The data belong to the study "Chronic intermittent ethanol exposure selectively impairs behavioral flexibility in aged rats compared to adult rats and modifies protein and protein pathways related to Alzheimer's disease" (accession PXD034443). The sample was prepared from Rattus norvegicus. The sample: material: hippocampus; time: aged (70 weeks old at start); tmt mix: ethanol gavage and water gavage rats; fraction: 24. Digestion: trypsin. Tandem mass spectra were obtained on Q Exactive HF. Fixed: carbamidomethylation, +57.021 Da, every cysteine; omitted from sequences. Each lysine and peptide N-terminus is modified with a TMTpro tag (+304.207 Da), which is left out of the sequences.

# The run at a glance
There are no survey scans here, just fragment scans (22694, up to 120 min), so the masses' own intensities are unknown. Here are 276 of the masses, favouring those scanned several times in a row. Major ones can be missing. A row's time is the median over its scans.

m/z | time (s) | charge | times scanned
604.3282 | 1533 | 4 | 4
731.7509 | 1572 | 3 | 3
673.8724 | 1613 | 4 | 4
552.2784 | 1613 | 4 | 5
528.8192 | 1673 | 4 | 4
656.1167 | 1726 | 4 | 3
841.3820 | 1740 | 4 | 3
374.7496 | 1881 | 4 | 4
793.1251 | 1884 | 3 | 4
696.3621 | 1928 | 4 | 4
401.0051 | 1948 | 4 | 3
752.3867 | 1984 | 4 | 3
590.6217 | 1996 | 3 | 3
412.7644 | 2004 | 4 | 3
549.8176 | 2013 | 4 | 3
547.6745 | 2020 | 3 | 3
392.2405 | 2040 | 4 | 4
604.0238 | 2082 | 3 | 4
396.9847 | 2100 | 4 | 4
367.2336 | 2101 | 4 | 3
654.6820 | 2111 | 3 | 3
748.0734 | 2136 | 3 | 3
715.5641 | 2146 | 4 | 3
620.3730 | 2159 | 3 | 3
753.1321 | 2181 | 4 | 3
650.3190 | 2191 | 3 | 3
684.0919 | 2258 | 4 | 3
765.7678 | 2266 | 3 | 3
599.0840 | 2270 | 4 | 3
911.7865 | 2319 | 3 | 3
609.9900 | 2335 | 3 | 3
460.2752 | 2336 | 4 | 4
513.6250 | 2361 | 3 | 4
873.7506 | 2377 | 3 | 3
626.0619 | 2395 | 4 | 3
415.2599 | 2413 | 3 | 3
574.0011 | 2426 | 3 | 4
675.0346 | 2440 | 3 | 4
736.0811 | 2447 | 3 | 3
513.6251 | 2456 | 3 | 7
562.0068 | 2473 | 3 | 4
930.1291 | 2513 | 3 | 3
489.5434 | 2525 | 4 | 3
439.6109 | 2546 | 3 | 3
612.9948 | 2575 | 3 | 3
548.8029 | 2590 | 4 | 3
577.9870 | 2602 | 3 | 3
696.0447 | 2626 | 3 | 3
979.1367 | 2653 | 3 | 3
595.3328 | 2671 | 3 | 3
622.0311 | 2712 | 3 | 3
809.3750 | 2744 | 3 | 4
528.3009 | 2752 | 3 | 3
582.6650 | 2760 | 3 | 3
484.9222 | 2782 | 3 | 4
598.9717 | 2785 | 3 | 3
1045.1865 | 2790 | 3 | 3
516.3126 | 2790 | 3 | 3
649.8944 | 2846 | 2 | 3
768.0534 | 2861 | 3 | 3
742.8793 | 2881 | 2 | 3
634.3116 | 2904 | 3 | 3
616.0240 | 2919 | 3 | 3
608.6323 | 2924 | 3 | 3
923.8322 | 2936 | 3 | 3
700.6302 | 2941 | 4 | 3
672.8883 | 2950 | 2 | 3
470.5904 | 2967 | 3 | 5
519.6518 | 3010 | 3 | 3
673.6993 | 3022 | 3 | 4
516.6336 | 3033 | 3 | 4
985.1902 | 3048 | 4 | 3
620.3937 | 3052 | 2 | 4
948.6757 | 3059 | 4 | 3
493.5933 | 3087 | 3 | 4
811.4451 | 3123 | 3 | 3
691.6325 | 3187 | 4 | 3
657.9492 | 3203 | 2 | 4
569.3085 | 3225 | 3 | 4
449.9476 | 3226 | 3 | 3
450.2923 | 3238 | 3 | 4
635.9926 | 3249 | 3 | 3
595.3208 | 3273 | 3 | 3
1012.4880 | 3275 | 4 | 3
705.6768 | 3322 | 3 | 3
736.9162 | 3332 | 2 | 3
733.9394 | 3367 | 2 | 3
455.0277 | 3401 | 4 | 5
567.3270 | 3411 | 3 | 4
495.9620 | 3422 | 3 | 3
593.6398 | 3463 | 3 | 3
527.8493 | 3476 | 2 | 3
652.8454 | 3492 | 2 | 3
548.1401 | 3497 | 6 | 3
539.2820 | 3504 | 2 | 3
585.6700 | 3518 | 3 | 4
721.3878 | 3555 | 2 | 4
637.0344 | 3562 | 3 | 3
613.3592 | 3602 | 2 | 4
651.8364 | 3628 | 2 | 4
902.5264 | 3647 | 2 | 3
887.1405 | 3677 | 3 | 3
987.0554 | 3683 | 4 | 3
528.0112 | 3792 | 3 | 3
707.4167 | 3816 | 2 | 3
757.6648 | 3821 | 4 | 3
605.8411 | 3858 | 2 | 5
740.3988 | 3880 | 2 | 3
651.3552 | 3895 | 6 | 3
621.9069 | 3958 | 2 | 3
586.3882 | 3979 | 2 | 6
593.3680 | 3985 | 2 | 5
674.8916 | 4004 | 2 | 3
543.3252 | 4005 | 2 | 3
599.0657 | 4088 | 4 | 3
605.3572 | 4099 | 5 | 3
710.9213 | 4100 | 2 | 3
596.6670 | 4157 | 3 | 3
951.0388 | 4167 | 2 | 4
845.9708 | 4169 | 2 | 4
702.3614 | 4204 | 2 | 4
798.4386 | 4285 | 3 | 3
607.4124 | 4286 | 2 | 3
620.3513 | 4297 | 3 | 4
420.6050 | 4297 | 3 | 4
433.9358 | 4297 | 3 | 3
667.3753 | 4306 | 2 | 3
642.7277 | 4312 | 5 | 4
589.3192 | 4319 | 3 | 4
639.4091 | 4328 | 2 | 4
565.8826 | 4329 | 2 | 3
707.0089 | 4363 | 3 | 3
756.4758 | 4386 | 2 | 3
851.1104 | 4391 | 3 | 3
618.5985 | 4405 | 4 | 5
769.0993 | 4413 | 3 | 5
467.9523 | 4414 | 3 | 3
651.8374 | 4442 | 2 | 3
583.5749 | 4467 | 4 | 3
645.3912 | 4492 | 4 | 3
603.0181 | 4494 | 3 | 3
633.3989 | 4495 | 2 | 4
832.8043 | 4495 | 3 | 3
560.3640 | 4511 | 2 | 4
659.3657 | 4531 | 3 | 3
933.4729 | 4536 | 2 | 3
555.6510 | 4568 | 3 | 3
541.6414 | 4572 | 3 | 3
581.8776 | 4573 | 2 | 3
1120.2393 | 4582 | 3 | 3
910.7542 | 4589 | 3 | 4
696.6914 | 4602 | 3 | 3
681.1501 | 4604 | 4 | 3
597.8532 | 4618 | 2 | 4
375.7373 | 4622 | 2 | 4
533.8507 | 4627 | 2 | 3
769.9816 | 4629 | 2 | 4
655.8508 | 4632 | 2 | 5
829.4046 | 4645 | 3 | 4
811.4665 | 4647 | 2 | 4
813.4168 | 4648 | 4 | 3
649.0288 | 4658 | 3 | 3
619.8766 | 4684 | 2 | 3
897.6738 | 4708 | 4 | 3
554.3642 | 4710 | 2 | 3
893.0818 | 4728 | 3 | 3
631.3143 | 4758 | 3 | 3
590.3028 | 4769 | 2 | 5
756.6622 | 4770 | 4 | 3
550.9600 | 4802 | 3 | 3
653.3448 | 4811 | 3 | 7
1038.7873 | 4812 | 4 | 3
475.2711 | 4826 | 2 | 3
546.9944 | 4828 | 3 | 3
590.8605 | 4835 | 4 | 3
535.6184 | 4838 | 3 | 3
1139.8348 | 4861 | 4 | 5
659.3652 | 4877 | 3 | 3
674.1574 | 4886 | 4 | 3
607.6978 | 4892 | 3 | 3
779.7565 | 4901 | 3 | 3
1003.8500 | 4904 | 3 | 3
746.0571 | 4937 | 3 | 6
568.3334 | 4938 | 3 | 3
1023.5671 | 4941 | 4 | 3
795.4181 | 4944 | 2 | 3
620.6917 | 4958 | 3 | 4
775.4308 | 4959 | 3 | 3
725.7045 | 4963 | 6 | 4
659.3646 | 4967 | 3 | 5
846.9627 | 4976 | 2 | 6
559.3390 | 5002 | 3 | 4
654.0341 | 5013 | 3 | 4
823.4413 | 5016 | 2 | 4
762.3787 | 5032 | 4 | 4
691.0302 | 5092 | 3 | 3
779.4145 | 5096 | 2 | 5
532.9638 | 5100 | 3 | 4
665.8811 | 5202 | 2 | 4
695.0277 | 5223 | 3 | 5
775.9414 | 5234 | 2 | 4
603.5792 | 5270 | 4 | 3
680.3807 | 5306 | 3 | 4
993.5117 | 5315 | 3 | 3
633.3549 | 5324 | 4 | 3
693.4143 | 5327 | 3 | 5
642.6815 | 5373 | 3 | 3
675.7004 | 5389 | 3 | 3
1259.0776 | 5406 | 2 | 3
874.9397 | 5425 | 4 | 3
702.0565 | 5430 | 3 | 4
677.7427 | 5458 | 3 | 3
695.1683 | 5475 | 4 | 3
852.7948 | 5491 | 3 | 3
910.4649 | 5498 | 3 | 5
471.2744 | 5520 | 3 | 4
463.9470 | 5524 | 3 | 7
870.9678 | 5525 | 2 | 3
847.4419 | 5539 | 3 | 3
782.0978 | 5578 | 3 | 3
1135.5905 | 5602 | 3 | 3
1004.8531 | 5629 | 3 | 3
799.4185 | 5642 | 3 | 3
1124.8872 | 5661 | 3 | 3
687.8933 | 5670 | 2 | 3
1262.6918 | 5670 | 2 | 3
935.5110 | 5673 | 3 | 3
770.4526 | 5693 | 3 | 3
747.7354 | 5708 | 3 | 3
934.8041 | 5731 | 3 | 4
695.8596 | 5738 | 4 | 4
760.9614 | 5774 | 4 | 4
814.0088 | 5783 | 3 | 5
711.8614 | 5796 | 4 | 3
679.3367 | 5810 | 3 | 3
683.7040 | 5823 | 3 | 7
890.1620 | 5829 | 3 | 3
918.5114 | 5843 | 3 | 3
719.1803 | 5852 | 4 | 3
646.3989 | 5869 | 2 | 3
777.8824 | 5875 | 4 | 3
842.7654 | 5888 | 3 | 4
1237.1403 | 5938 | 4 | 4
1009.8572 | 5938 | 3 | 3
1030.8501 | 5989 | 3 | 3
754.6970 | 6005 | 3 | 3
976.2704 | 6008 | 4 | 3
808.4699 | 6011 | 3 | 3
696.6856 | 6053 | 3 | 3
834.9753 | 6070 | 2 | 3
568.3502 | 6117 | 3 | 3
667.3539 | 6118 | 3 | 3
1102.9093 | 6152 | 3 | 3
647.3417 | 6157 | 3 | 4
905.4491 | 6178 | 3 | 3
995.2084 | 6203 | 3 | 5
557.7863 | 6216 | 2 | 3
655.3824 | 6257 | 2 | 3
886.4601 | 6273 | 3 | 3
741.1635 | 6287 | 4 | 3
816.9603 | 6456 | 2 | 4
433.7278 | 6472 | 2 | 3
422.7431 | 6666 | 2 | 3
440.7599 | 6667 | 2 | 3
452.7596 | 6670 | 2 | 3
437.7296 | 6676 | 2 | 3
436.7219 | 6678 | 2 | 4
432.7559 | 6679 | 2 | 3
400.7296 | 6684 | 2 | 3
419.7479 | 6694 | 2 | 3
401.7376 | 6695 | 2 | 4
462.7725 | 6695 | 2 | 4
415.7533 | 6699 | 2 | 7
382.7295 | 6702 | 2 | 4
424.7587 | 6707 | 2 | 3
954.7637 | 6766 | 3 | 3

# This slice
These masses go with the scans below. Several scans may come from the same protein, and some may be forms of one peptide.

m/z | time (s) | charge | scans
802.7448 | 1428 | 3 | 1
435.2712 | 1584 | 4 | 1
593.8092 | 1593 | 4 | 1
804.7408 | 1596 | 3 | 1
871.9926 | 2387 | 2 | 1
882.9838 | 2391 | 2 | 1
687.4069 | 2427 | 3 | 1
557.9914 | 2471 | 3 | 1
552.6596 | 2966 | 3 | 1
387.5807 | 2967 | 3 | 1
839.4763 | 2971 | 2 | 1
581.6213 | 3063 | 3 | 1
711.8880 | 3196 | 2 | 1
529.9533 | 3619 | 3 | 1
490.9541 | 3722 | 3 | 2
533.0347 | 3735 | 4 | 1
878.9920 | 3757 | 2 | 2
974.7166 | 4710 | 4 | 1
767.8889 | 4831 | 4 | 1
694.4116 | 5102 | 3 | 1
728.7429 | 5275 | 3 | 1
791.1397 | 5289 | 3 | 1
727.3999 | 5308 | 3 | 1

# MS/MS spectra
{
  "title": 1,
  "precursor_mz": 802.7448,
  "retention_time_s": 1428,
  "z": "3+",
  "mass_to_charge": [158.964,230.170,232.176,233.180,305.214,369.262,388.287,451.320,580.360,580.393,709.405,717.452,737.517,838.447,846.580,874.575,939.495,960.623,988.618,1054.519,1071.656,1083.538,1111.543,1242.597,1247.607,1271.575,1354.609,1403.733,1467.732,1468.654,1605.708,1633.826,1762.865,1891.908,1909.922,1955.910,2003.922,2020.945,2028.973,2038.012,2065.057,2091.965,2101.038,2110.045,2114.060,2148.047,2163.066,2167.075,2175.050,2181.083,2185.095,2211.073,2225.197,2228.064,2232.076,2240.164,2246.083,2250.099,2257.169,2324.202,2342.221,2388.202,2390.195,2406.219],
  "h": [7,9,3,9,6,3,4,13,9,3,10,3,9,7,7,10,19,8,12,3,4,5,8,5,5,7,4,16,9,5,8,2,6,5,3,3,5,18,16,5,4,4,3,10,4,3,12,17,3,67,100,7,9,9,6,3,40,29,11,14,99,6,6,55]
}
Shortlist:
1. KHNM[Oxidation]CGDTEEEK	99%
Source protein: Glutathione S-transferase Mu 5 (Gstm5, Q9Z1B2)
Peak identities: p 2406.219, y5 939.495, b7-CH4SO 1403.733, y1 451.320, b3 988.618, y3 709.405, b2 874.575, b1 737.517, b7 1467.732, y2 580.360, y7 1111.543, y11-CH4SO 1605.708, a3 960.623, y4 838.447, a2 846.580, y8 1271.575, tag ion 305.214, b10-CH4SO 1762.865, b11-CH4SO 1891.908, y10-CH4SO 1468.654, y9-CH4SO 1354.609, b4-CH4SO 1071.656, b1++ 369.262, b11 1955.910, y6 1054.519, b9-CH4SO 1633.826

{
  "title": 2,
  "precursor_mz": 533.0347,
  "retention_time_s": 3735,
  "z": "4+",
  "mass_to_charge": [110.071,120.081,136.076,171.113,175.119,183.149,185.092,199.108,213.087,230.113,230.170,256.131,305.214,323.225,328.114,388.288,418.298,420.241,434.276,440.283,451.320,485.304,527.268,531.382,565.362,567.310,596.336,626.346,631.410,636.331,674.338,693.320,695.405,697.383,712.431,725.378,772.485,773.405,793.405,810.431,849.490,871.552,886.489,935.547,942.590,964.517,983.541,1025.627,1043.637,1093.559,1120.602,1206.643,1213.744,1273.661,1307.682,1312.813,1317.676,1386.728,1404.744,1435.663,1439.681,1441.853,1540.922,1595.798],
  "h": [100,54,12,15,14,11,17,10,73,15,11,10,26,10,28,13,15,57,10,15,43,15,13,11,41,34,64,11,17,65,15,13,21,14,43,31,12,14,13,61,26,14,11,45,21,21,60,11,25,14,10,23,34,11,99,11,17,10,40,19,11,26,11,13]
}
Shortlist:
1. DFSAPTLEDHFNK	99%
Source protein: Microfibrillar-associated protein 1A (Mfap1a, D4ACM9)
Peak identities: Imm-H 110.071, y8 1307.682, b3-H2O 636.331, b1 420.241, Imm-F 120.081, y3 712.431, y1 451.320, y2 565.362, y9 1404.744, b2 567.310, b4 725.378, tag ion 305.214, y4 849.490, y7 1206.643, y5 964.517, y3-NH3 695.405, int PT-CO 171.113, a4 697.383, y6 1093.559, int PTLEDH 693.320, a3 626.346, int SAP 256.131, y9-H2O 1386.728, int PT 199.108

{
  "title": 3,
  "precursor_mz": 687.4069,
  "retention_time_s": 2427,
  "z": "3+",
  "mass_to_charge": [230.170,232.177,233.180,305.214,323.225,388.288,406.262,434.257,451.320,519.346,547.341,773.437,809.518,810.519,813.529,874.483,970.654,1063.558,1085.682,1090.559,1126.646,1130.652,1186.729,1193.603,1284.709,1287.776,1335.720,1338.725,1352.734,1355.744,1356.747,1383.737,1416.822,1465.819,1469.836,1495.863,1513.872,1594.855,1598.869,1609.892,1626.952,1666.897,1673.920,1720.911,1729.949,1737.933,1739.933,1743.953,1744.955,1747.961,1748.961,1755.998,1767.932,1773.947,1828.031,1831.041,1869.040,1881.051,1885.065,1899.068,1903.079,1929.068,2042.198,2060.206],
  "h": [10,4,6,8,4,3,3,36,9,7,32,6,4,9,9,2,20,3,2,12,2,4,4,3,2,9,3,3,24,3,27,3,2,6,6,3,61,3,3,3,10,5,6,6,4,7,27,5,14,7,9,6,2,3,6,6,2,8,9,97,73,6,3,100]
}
Shortlist:
1. EIPETTDSKK	99%
Source protein: 17S U2 SnRNP complex component HTATSF1 (Htatsf1, A6KSQ2)
Peak identities: p 2060.206, y8 1513.872, b1 434.257, b2 547.341, y3 970.654, b7 1090.559, y9 1626.952, y1 451.320, y6 1287.776, tag ion 305.214, a2 519.346, b4 773.437, y5 1186.729, y8-H2O 1495.863, b9 1609.892, a1 406.262, b5 874.483, y4 1085.682, y7 1416.822

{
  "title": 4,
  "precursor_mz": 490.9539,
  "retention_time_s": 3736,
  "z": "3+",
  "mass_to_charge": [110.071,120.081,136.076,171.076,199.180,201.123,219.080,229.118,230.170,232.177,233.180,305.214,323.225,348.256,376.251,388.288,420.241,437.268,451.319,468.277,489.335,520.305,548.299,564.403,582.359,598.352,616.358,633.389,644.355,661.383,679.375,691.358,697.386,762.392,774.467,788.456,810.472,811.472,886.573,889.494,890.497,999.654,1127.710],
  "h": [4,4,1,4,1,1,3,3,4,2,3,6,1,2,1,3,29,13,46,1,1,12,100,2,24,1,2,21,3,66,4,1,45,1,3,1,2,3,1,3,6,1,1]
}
Shortlist:
1. DQLIDMK	99%
Source protein: Fibrinogen alpha chain (Fga, P06399)
Peak identities: b2 548.299, b3 661.383, y1 451.319, y3 697.386, b1 420.241, y2 582.359, a3 633.389, a2 520.305, tag ion 305.214, y3-H2O 679.375, b3-NH3 644.355, b5 889.494, int ID 229.118, b4 774.467, y4 810.472, int ID-CO 201.123

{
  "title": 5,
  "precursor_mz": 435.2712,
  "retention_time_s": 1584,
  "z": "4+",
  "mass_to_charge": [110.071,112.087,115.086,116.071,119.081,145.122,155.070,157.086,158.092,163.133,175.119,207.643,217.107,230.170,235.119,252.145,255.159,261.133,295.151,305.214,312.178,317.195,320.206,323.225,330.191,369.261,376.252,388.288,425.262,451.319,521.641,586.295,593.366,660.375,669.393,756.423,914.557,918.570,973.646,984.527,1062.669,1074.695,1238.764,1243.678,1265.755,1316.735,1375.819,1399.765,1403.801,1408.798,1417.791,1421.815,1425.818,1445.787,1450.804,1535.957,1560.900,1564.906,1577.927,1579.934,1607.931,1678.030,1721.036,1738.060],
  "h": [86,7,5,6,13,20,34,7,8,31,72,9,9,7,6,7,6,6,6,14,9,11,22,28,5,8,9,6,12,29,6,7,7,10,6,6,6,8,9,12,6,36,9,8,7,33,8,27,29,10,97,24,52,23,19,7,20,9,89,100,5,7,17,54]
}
Shortlist:
1. KWRPHLHR	99%
Source protein: Metabotropic glycine receptor (Gpr158, D4A6L0)
Peak identities: Imm-H 110.071, y1 175.119, p 1738.060, tag ion 305.214, y7-NH3 984.527, y3 425.262, y2 312.178, b1++ 369.261, y1-NH3 158.092, Imm-R-NH3 112.087, y2-NH3 295.151, b3-NH3 1062.669, y5++ 330.191

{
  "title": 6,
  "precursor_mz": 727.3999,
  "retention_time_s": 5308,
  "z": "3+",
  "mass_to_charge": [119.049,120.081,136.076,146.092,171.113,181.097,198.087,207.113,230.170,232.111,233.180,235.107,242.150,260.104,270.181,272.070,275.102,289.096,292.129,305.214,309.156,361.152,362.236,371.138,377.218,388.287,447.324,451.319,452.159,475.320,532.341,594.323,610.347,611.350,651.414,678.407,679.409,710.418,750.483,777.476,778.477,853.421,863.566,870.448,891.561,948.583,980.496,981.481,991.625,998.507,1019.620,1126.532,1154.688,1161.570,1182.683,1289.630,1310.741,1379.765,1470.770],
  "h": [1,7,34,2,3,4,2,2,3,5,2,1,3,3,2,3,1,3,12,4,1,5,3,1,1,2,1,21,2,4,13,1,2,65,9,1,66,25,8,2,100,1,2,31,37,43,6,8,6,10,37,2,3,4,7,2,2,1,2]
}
Shortlist:
1. GLGFVLGAYQCVCK	99%
Source protein: Metabotropic glycine receptor (Gpr158, D4A6L0)
Peak identities: b5 778.477, b4 679.409, y2 611.350, b7 948.583, b8 1019.620, b6 891.561, Imm-Y 136.076, y4 870.448, y3 710.418, y1 451.319, b3 532.341, int YQ 292.129, y5 998.507, a4 651.414, y5-NH3 981.481, a5 750.483, b9 1182.683, Imm-F 120.081, a8 991.625, int CV-CO 232.111, b2 475.320, tag ion 305.214, y6 1161.570, int LG 171.113, int QC 289.096, int LGA 242.150, a9 1154.688, b1 362.236, int CV 260.104, int AY-CO 207.113, b10 1310.741, int VLG 270.181, int YQC 452.159, b11 1470.770, a6 863.566, y8 1289.630, a2 447.324, int AY 235.107, y4-NH3 853.421, y2-NH3 594.323

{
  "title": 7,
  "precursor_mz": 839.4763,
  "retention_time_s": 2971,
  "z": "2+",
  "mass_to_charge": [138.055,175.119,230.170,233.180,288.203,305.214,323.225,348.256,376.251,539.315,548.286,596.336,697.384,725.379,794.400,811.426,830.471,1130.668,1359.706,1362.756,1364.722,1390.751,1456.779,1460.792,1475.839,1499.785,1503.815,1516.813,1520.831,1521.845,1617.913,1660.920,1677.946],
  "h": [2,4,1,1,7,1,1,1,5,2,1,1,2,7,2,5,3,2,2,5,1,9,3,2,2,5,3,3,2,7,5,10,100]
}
Shortlist:
1. KELEMEIR and a sodium ion in place of a proton (+21.982 Da), position not fixed by the fragments	40%
Source protein: IQ motif containing with AAA domain 1 (Iqca1, F1LX47), if the peptide is right
Peak identities: p 1677.946, b6 1390.751, y2 288.203, a6 1362.756, y1 175.119, p-H2O++ 830.471, b4 1130.668, tag ion 305.214, y4 548.286

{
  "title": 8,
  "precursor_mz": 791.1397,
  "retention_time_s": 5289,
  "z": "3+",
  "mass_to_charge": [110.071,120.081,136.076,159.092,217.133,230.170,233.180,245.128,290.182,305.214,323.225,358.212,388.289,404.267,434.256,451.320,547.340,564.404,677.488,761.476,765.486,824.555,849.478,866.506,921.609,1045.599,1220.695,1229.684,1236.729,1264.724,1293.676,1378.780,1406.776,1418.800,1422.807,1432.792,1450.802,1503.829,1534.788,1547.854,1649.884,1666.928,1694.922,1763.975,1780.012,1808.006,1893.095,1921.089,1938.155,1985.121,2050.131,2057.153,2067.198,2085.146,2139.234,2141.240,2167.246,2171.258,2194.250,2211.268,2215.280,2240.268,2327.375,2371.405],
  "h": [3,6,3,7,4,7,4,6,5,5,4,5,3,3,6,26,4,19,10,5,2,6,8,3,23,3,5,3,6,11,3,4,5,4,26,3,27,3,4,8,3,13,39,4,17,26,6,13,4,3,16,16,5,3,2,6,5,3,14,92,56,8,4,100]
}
Shortlist:
1. EIYRPVTTWPFIIK	99%
Source protein: Monooxygenase, DBH-like 1 (Moxd1, A0ABK0LIP5)
Peak identities: p 2371.405, b11 1694.922, b9 1450.802, a9 1422.807, b12 1808.006, y1 451.320, y5 921.609, y2 564.404, a12 1780.012, a11 1666.928, b13 1921.089, b8 1264.724, y3 677.488, b10 1547.854, b4-NH3 849.478, Imm-W 159.092, y4 824.555, Imm-F 120.081, a13 1893.095, a8 1236.729, b1 434.256, tag ion 305.214, int PFI 358.212, y13 1938.155, b2 547.340, b9-H2O 1432.792, Imm-Y 136.076, y4-NH3++ 404.267, b6-NH3 1045.599, b4 866.506

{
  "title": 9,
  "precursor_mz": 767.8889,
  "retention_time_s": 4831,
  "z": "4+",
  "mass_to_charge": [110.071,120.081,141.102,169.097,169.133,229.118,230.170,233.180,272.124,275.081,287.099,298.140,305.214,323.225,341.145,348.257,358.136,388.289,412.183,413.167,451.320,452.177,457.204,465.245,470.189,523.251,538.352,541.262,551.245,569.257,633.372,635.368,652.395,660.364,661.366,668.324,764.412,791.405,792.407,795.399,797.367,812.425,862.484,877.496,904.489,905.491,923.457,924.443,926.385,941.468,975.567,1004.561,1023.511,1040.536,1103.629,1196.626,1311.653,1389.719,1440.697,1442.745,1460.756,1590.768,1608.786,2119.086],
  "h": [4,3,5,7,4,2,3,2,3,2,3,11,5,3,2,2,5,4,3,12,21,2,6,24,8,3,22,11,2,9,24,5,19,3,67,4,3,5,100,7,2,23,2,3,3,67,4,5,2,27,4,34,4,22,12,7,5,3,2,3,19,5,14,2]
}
Shortlist:
1. CPVMLVVGDNAPAEDGVVECNSK	99%
Source protein: Isoform 4 of Protein NDRG4 (Ndrg4, Q9Z2L9-4) (or a close relative)
Peak identities: b4 792.407, b3 661.366, b5 905.491, b6 1004.561, y5 941.468, a3 633.372, b1 465.245, y4 812.425, y6 1040.536, y2 538.352, y1 451.320, y3 652.395, b11 1460.756, y12 1608.786, int PAED 413.167, b7 1103.629, int PAE 298.140, int PAEDGV 569.257, int PAEDG 470.189, int AP 169.097, y4-NH3 795.399, y8 1196.626, int GDNA 358.136, y12-H2O 1590.768, tag ion 305.214, y9 1311.653, y3-NH3 635.368, int AP-CO 141.102, y5-NH3 924.443, y5-H2O 923.457, y6-NH3 1023.511, b10 1389.719, b11-H2O 1442.745, int VGD 272.124, a4 764.412, a5 877.496, int GDN 287.099, int VE 229.118, y10 1440.697, int CN 275.081

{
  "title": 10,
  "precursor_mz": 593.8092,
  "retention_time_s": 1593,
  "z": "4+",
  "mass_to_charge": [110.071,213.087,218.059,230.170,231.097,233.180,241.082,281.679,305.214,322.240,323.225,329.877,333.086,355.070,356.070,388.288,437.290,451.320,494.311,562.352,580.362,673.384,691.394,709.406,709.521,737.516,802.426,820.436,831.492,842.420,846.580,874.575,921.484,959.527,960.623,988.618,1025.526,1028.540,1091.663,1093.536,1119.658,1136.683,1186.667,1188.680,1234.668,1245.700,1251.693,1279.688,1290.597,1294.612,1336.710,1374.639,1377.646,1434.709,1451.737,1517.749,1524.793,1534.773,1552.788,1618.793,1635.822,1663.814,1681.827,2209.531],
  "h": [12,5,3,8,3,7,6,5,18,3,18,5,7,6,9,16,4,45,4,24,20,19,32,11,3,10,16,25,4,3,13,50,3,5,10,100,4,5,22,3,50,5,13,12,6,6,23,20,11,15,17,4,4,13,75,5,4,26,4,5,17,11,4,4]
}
Compared with scan 1, the neutral mass is about 34.00 Da lighter. The peaks in common include scan 1's b1, b2, b3, y1 and y2.
Shortlist:
1. KHNMCGDTEE[Dehydrated]EK	60%
2. KHNMCGDTE[Dehydrated]EEK	15%
3. KHNMCGDTEEE[Dehydrated]K	10%
Too few site-determining ions to place the modification firmly.
Source protein: Glutathione S-transferase Mu 5 (Gstm5, Q9Z1B2)
Peak identities, assuming the first: b3 988.618, b7 1451.737, b4 1119.658, b2 874.575, y1 451.320, y3 691.394, b8-H2O 1534.773, y4 820.436, y2-H2O 562.352, a5 1251.693, a4 1091.663, y2 580.362, b5 1279.688, y3-H2O 673.384, tag ion 305.214, b6 1336.710, y4-H2O 802.426, b7-NH3 1434.709, a2 846.580, Imm-H 110.071, b9-H2O 1663.814, a3 960.623, b1 737.516, int CGD 333.086, int EE[Dehydrated] 241.082, int EE[Dehydrated]-CO 213.087, y2-H2O++ 281.679, b9 1681.827, a8 1524.793, b8 1552.788, y5 921.484, y7 1093.536, int CG 218.059, int TE 231.097, a1 709.521

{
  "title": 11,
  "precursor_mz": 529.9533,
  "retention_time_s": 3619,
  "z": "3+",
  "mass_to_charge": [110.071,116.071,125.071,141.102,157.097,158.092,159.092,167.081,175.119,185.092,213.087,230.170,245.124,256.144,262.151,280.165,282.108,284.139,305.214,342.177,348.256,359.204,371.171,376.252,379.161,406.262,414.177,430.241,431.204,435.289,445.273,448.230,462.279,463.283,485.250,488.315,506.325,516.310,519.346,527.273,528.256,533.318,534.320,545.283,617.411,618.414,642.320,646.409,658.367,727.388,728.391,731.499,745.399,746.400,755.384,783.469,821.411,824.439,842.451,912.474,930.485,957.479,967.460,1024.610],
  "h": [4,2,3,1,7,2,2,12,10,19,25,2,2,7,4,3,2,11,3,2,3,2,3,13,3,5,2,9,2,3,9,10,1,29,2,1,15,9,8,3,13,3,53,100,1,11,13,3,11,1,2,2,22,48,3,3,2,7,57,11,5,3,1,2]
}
Shortlist:
1. ASAPDPSIPWSR	99%
Source protein: Metabotropic glycine receptor (Gpr158, D4A6L0)
Peak identities: y4 545.283, y7 842.451, b3 534.320, b5 746.400, b2 463.283, int PD 213.087, y6 745.399, int PS 185.092, a3 506.325, y4-NH3 528.256, b1 376.252, int PS-H2O 167.081, b7-H2O 912.474, y5 658.367, int PW 284.139, y3 448.230, y1 175.119, b2-H2O 445.273, b3-H2O 516.310, int PW-CO 256.144, y7-H2O 824.439, int PS-CO 157.097, b7 930.485, y2 262.151, tag ion 305.214, y8 957.479, a2 435.289, int PWS 371.171, y4-H2O 527.273, a1 348.256, Imm-W 159.092, y3-NH3 431.204, b5-H2O 728.391, y2-NH3 245.124, y1-NH3 158.092, y6-H2O 727.388

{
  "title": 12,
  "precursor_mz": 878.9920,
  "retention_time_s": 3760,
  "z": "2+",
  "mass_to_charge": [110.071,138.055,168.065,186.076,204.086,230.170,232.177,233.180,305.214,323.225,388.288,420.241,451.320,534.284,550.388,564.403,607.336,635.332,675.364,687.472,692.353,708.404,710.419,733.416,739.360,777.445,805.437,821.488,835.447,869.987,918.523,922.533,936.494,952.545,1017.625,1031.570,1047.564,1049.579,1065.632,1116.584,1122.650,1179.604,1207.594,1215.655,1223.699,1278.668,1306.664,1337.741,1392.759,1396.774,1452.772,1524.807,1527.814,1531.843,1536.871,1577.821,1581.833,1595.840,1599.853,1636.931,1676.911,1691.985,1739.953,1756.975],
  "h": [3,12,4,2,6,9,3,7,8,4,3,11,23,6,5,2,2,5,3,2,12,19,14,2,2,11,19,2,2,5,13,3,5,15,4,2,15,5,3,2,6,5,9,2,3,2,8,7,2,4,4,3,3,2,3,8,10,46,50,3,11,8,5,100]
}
Shortlist:
1. DNTGILECVK	99%
Source protein: Mitochondrial outer membrane protein SLC25A46 (Slc25a46, Q5EB62)
Peak identities: p 1756.975, y1 451.320, b5 805.437, b7 1047.564, y5 952.545, y3 710.419, b6 918.523, b4 692.353, a5 777.445, b1 420.241, b8 1207.594, tag ion 305.214, b9 1306.664, y9 1337.741, y7 1122.650, b2 534.284, a8 1179.604, y2 550.388, b3 635.332, p-H2O++ 869.987, y8 1223.699, y6 1065.632, a3 607.336, a9 1278.668

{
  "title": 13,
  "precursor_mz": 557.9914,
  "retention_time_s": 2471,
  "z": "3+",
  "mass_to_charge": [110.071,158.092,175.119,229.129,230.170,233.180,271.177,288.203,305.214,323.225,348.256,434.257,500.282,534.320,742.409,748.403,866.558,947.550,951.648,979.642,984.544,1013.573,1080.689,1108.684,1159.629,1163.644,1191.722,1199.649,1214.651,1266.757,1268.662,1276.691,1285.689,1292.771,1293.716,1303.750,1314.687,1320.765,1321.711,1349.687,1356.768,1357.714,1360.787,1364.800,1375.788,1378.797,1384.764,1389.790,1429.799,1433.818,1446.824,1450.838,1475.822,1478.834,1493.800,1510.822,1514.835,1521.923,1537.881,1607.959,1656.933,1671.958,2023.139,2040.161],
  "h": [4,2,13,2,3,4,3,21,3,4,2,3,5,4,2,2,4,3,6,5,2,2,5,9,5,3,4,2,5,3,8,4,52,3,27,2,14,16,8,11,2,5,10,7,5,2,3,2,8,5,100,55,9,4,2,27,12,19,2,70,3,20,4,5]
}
Shortlist:
1. KELEM[Oxidation]EIR	90%
Source protein: IQ motif containing with AAA domain 1 (Iqca1, F1LX47)
Peak identities: y2 288.203, p 1671.958, b6-CH4SO 1320.765, y1 175.119, b4 1108.684, a3 951.648, y4-CH4SO 500.282, a4 1080.689, b3 979.642, b2 866.558, b5-CH4SO 1191.722, b6 1384.764, tag ion 305.214, y2-NH3 271.177, y1-NH3 158.092, y6-CH4SO 742.409, a6 1356.768

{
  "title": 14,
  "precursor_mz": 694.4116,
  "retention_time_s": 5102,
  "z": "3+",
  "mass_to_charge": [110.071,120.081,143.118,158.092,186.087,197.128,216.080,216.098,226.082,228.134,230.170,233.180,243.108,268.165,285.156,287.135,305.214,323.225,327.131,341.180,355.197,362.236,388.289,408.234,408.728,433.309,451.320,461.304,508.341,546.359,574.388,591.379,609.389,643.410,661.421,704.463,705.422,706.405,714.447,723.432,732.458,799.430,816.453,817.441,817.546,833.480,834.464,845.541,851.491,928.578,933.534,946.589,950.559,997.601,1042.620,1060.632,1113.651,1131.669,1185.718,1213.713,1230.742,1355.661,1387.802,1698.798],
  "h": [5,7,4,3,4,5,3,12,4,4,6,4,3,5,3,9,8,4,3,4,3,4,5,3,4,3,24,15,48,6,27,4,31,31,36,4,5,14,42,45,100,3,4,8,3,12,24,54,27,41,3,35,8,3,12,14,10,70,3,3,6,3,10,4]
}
Shortlist:
1. GVLSALTNAVQNTGK	99%
Source protein: Family with sequence similarity 114, member A1 (Fam114a1, A0A8I5ZXD6)
Peak identities: b5 732.458, b9 1131.669, b6 845.541, y2 508.341, y4 723.432, b5-H2O 714.447, b7-H2O 928.578, b4 661.421, b7 946.589, b4-H2O 643.410, y3 609.389, b3 574.388, y5 851.491, y5-NH3 834.464, y1 451.320, b2 461.304, b8 1060.632, y4-NH3 706.405, b8-H2O 1042.620, y5-H2O 833.480, int TN 216.098, b9-H2O 1113.651, int TNA 287.135, y6 950.559, tag ion 305.214, b10 1230.742, y4-H2O 705.422, y3-H2O 591.379, int NA 186.087, a5 704.463, int VQ 228.134, b1 362.236, y6-NH3 933.534, a6 817.546, int QN 243.108, int NA-CO 158.092, int NAV 285.156, b10-NH3 1213.713, a2 433.309

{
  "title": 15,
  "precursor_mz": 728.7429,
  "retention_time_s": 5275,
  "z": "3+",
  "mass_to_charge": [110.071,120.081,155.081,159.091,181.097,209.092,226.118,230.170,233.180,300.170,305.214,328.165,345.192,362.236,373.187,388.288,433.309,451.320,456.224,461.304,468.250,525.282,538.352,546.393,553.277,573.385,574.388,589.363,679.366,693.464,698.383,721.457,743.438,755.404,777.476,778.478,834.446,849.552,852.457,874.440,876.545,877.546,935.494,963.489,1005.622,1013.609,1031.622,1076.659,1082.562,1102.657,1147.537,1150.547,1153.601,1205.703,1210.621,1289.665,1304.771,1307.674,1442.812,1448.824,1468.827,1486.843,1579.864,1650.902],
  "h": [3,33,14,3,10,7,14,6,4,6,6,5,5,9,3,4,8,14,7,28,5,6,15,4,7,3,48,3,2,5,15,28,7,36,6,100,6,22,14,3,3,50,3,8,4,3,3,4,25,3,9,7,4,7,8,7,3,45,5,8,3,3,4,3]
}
Shortlist:
1. GVLFGVPGAFT[Dehydrated]PGCSK	90%
Source protein: Peroxiredoxin-5, mitochondrial (Prdx5, Q9R063)
Peak identities: b5 778.478, b6 877.546, b3 574.388, y10 1307.674, y4 755.404, Imm-F 120.081, b2 461.304, b4 721.457, y7 1082.562, a6 849.552, y2 538.352, y3 698.383, int PG 155.081, int PGA 226.118, y5 852.457, y1 451.320, int T[Dehydrated]P 181.097, b1 362.236, y9 1210.621, a2 433.309, y10-H2O 1289.665, int PGAFT[Dehydrated]P 553.277, int PGAFT[Dehydrated] 456.224, tag ion 305.214, y5-H2O 834.446, y6++ 468.250, int FT[Dehydrated]P 328.165, a4 693.464, y8 1153.601, a3 546.393, b8 1031.622, b8-H2O 1013.609, int PGAF 373.187, b9 1102.657, b13 1486.843, y6 935.494, b13-H2O 1468.827

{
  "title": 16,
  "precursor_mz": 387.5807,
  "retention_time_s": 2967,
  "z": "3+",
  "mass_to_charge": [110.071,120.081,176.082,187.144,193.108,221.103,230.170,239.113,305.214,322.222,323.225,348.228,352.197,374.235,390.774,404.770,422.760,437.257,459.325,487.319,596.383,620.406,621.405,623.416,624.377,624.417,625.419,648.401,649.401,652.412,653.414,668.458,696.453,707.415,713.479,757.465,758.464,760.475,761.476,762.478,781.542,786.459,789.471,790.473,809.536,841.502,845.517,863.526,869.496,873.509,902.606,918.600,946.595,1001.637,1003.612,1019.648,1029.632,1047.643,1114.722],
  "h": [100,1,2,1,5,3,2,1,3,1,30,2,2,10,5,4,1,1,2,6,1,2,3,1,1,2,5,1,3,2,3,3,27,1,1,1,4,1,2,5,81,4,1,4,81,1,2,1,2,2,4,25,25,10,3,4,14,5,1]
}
Shortlist: none found

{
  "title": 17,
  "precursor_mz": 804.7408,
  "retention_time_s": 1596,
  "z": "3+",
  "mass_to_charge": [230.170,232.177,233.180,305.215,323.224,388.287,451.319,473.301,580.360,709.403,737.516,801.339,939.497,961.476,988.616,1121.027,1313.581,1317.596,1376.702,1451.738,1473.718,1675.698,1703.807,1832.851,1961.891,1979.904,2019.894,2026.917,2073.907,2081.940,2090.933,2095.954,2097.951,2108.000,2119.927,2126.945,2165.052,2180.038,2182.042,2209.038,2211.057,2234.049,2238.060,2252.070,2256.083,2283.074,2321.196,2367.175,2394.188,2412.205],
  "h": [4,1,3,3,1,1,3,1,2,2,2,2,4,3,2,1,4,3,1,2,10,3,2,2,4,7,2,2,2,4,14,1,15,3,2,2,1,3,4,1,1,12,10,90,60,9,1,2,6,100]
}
Shortlist:
1. KHNMCGDTEEEK, carrying a sodium ion in place of a proton (+21.982 Da) at an undetermined site	40%
Source protein: Glutathione S-transferase Mu 5 (Gstm5, Q9Z1B2), if the peptide is right
Peak identities: p 2412.205, b7 1473.718, y5 939.497, b11 1961.891, y11 1675.698, y1 451.319, tag ion 305.215, b1 737.516, b3 988.616, b10 1832.851, b9 1703.807, y3 709.403, y2 580.360

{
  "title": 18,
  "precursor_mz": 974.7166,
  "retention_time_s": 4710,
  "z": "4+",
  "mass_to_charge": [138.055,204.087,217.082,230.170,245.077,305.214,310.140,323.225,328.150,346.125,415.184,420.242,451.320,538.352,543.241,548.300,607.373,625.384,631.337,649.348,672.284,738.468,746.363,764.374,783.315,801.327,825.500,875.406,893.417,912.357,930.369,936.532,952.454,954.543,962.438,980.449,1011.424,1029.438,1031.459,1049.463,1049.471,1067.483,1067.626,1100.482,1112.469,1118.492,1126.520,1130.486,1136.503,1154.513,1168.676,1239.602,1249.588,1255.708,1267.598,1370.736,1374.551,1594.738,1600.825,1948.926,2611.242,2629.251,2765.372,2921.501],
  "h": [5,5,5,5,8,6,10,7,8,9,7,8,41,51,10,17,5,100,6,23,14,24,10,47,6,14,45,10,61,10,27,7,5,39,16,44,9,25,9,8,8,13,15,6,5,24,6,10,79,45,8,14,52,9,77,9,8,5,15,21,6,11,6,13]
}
Shortlist:
1. DQTDESSSLPTESQEEEVTEN[Deamidated]STLESLSSK	95%
Source protein: Metabotropic glycine receptor (Gpr158, D4A6L0)
Peak identities: y3 625.384, b8-H2O 1136.503, b9 1267.598, b5 893.417, b9-H2O 1249.588, y2 538.352, b4 764.374, y5 825.500, b8 1154.513, b6 980.449, y1 451.320, y6 954.543, y4 738.468, b3 649.348, b2 548.300, b6-H2O 962.438, y7 1067.626, y12 1600.825, a9 1239.602, int PTESQE 672.284, b7 1067.483, y21 2629.251, b5-H2O 875.406, b4-H2O 746.363, int PTE-H2O 310.140, int PTESQ 543.241, y10 1370.736, int TDE 346.125, y9 1255.708, int PTE 328.150, b7-H2O 1049.471, b1 420.242, int DE 245.077, y8 1168.676, y6-H2O 936.532, int PTES 415.184, b3-H2O 631.337, y21-H2O 2611.242, a8 1126.520, tag ion 305.214, a6 952.454, int TD 217.082, y3-H2O 607.373, b12 1594.738

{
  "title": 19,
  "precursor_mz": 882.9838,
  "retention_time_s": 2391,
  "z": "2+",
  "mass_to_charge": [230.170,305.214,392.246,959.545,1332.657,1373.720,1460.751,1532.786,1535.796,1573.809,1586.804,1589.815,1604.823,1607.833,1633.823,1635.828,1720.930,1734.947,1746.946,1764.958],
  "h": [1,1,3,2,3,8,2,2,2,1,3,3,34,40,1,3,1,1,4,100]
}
Shortlist:
1. SPSTESQLASK and a sodium ion in place of a proton (+21.982 Da), position not fixed by the fragments	35%
Source protein: Beta-adducin (Add2, Q05764), if the peptide is right
Peak identities: p 1764.958, y10 1373.720, b1 392.246, tag ion 305.214

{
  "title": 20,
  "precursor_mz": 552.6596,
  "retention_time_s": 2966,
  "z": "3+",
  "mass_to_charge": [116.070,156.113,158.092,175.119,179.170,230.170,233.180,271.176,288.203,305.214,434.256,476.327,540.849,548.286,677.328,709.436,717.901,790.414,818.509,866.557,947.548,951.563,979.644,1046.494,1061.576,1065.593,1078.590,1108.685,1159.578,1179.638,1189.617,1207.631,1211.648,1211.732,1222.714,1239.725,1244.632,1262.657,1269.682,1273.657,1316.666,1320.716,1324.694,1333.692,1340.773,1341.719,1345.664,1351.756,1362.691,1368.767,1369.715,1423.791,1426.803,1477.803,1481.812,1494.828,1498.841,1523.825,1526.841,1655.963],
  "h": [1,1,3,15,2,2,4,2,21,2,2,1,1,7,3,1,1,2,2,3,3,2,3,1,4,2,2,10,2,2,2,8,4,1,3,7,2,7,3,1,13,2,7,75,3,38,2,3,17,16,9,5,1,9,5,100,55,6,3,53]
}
Compared with scan 13, the neutral mass is about 16.00 Da lighter. Shared peaks include scan 13's b2, b3, b4, y1 and y2. Shifted by that mass: scan 13's b6 to 1368.767.
Shortlist:
1. KELEMEIR	98%
Source protein: IQ motif containing with AAA domain 1 (Iqca1, F1LX47)
Peak identities: p 1655.963, y2 288.203, b6 1368.767, y1 175.119, b4 1108.685, b5 1239.725, y4 548.286, b2 866.557, a6 1340.773, y1-NH3 158.092, b3 979.644, y5 677.328, y2-NH3 271.176, y6 790.414, tag ion 305.214, a5 1211.732

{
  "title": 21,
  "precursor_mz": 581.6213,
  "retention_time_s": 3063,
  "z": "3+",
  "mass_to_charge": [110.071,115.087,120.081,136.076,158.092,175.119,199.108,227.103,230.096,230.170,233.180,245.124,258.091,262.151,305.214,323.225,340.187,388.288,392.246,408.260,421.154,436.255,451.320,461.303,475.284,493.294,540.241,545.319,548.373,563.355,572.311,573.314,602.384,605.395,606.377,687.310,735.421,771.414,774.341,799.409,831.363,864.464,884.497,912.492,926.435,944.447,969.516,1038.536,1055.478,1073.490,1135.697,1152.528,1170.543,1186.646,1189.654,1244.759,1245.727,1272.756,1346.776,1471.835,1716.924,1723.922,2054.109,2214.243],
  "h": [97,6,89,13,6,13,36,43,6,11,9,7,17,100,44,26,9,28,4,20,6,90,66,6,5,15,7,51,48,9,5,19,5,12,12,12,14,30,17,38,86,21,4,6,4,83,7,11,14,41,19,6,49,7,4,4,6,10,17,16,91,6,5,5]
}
Shortlist:
1. MHPELGSFYDSR	99%
Source protein: Fibrinogen alpha chain (Fga, P06399)
Peak identities: y2 262.151, Imm-H 110.071, b1 436.255, Imm-F 120.081, y7 831.363, y8 944.447, a2 545.319, y10 1170.543, tag ion 305.214, int PE 227.103, y9 1073.490, b4 799.409, int PE-CO 199.108, a4 771.414, a1 408.260, b2 573.314, y6 774.341, y9-H2O 1055.478, Imm-Y 136.076, y1 175.119, y5 687.310, b7-H2O 1038.536, int PEL 340.187, y2-NH3 245.124, b6 969.516, y4 540.241, y10-H2O 1152.528, b5 912.492, y1-NH3 158.092, a5 884.497, y8-H2O 926.435

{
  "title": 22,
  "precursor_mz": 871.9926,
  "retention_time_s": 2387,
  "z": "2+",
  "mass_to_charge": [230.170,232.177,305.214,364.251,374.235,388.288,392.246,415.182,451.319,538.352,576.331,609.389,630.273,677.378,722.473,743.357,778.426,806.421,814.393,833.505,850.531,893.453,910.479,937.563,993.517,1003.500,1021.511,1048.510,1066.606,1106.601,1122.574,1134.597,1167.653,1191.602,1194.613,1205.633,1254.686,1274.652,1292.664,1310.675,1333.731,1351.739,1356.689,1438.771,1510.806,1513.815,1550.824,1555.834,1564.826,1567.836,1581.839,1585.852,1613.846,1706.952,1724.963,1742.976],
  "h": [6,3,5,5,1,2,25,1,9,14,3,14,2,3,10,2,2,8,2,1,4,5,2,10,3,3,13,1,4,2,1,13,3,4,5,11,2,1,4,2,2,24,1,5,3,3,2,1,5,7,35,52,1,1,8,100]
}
Shortlist:
1. SPSTESQLASK	99%
Source protein: Beta-adducin (Add2, Q05764)
Peak identities: p 1742.976, b1 392.246, y10 1351.739, y3 609.389, y2 538.352, b7 1021.511, b8 1134.597, b9 1205.633, y6 937.563, y4 722.473, y1 451.319, b5 806.421, tag ion 305.214, b6 893.453, a1 364.251, b10 1292.664, y7 1066.606, y5 850.531, y8 1167.653, b4 677.378, b3 576.331, b7-H2O 1003.500, a7 993.517, a5 778.426, int PSTESQ 630.273, y9 1254.686, a8 1106.601, y10-H2O 1333.731, y5-NH3 833.505, b10-H2O 1274.652, int PSTE 415.182

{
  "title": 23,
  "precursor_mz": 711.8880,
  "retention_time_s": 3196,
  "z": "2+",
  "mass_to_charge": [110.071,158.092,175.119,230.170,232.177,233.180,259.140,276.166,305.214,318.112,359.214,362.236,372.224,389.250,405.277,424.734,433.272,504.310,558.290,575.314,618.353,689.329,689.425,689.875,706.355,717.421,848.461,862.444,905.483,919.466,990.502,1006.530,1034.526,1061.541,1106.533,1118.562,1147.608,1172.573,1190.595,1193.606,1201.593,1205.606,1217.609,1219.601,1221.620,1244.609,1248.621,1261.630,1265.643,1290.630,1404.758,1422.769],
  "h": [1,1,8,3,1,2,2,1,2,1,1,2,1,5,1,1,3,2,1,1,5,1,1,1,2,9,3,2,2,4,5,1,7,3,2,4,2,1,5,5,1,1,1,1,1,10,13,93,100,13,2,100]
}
Shortlist:
1. GAAGGVMGELTR	99%
Source protein: Syntaxin binding protein 5L (Stxbp5l, D3ZU84)
Peak identities: p 1422.769, b6 717.421, y1 175.119, b9 1034.526, y10 990.502, b5 618.353, y3 389.250, y9 919.466, y11 1061.541, b7 848.461, b2 433.272, b1 362.236, b8 905.483, y2-NH3 259.140, b3 504.310, tag ion 305.214, y6 706.355, b10 1147.608, y8 862.444, a6 689.425, y5 575.314, y6-NH3 689.329, y5-NH3 558.290, y1-NH3 158.092, y2 276.166, y3-NH3 372.224, a9 1006.530, a2 405.277

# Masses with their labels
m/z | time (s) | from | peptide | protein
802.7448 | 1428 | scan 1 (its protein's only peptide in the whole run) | KHNM[Oxidation]CGDTEEEK | Gstm5 (rests on one peptide)
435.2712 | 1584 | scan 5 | KWRPHLHR | Gpr158
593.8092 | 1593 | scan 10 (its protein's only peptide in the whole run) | KHNMCGDTEE[Dehydrated]EK (site uncertain) | Gstm5 (rests on one peptide)
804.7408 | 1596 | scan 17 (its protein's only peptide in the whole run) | KHNMCGDTEEEK and a sodium ion in place of a proton (+21.982 Da), position not fixed by the fragments (only a guess) | Gstm5, if the peptide is right (rests on one peptide)
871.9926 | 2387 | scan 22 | SPSTESQLASK | Add2
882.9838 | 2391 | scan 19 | SPSTESQLASK plus a sodium ion in place of a proton (+21.982 Da), site not determined (only a guess) | Add2, if the peptide is right
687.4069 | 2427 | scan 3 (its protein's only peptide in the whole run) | EIPETTDSKK | Htatsf1 (rests on one peptide)
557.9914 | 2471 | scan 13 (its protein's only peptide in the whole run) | KELEM[Oxidation]EIR | Iqca1 (rests on one peptide)
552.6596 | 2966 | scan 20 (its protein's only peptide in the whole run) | KELEMEIR | Iqca1 (rests on one peptide)
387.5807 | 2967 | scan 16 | unknown | -
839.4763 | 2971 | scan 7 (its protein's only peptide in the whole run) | KELEMEIR with a sodium ion in place of a proton (+21.982 Da) (unlocalised) (only a guess) | Iqca1, if the peptide is right (rests on one peptide)
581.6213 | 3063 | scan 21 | MHPELGSFYDSR | Fga
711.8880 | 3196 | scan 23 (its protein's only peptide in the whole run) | GAAGGVMGELTR | Stxbp5l (rests on one peptide)
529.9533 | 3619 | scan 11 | ASAPDPSIPWSR | Gpr158
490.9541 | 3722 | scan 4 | DQLIDMK | Fga
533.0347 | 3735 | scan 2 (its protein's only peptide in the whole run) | DFSAPTLEDHFNK | Mfap1a (rests on one peptide)
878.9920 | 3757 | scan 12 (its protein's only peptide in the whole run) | DNTGILECVK | Slc25a46 (rests on one peptide)
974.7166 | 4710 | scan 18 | DQTDESSSLPTESQEEEVTEN[Deamidated]STLESLSSK | Gpr158
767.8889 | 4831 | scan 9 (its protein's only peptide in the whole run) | CPVMLVVGDNAPAEDGVVECNSK | Ndrg4 (or a close relative) (rests on one peptide)
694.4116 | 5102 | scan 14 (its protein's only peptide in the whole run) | GVLSALTNAVQNTGK | Fam114a1 (rests on one peptide)
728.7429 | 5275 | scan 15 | GVLFGVPGAFT[Dehydrated]PGCSK | Prdx5
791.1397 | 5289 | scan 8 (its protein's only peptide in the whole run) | EIYRPVTTWPFIIK | Moxd1 (rests on one peptide)
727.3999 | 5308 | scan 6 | GLGFVLGAYQCVCK | Gpr158

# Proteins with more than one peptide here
- Scans 4 and 21: 2 peptides of Fibrinogen alpha chain (Fga, P06399). These scans cover residues 162-168 and 456-467 of its 782 residues.
- Scans 5, 6, 11 and 18: 4 peptides of Metabotropic glycine receptor (Gpr158, D4A6L0). These scans cover residues 52-63, 229-236, 342-355 and 826-855 of its 1202 residues.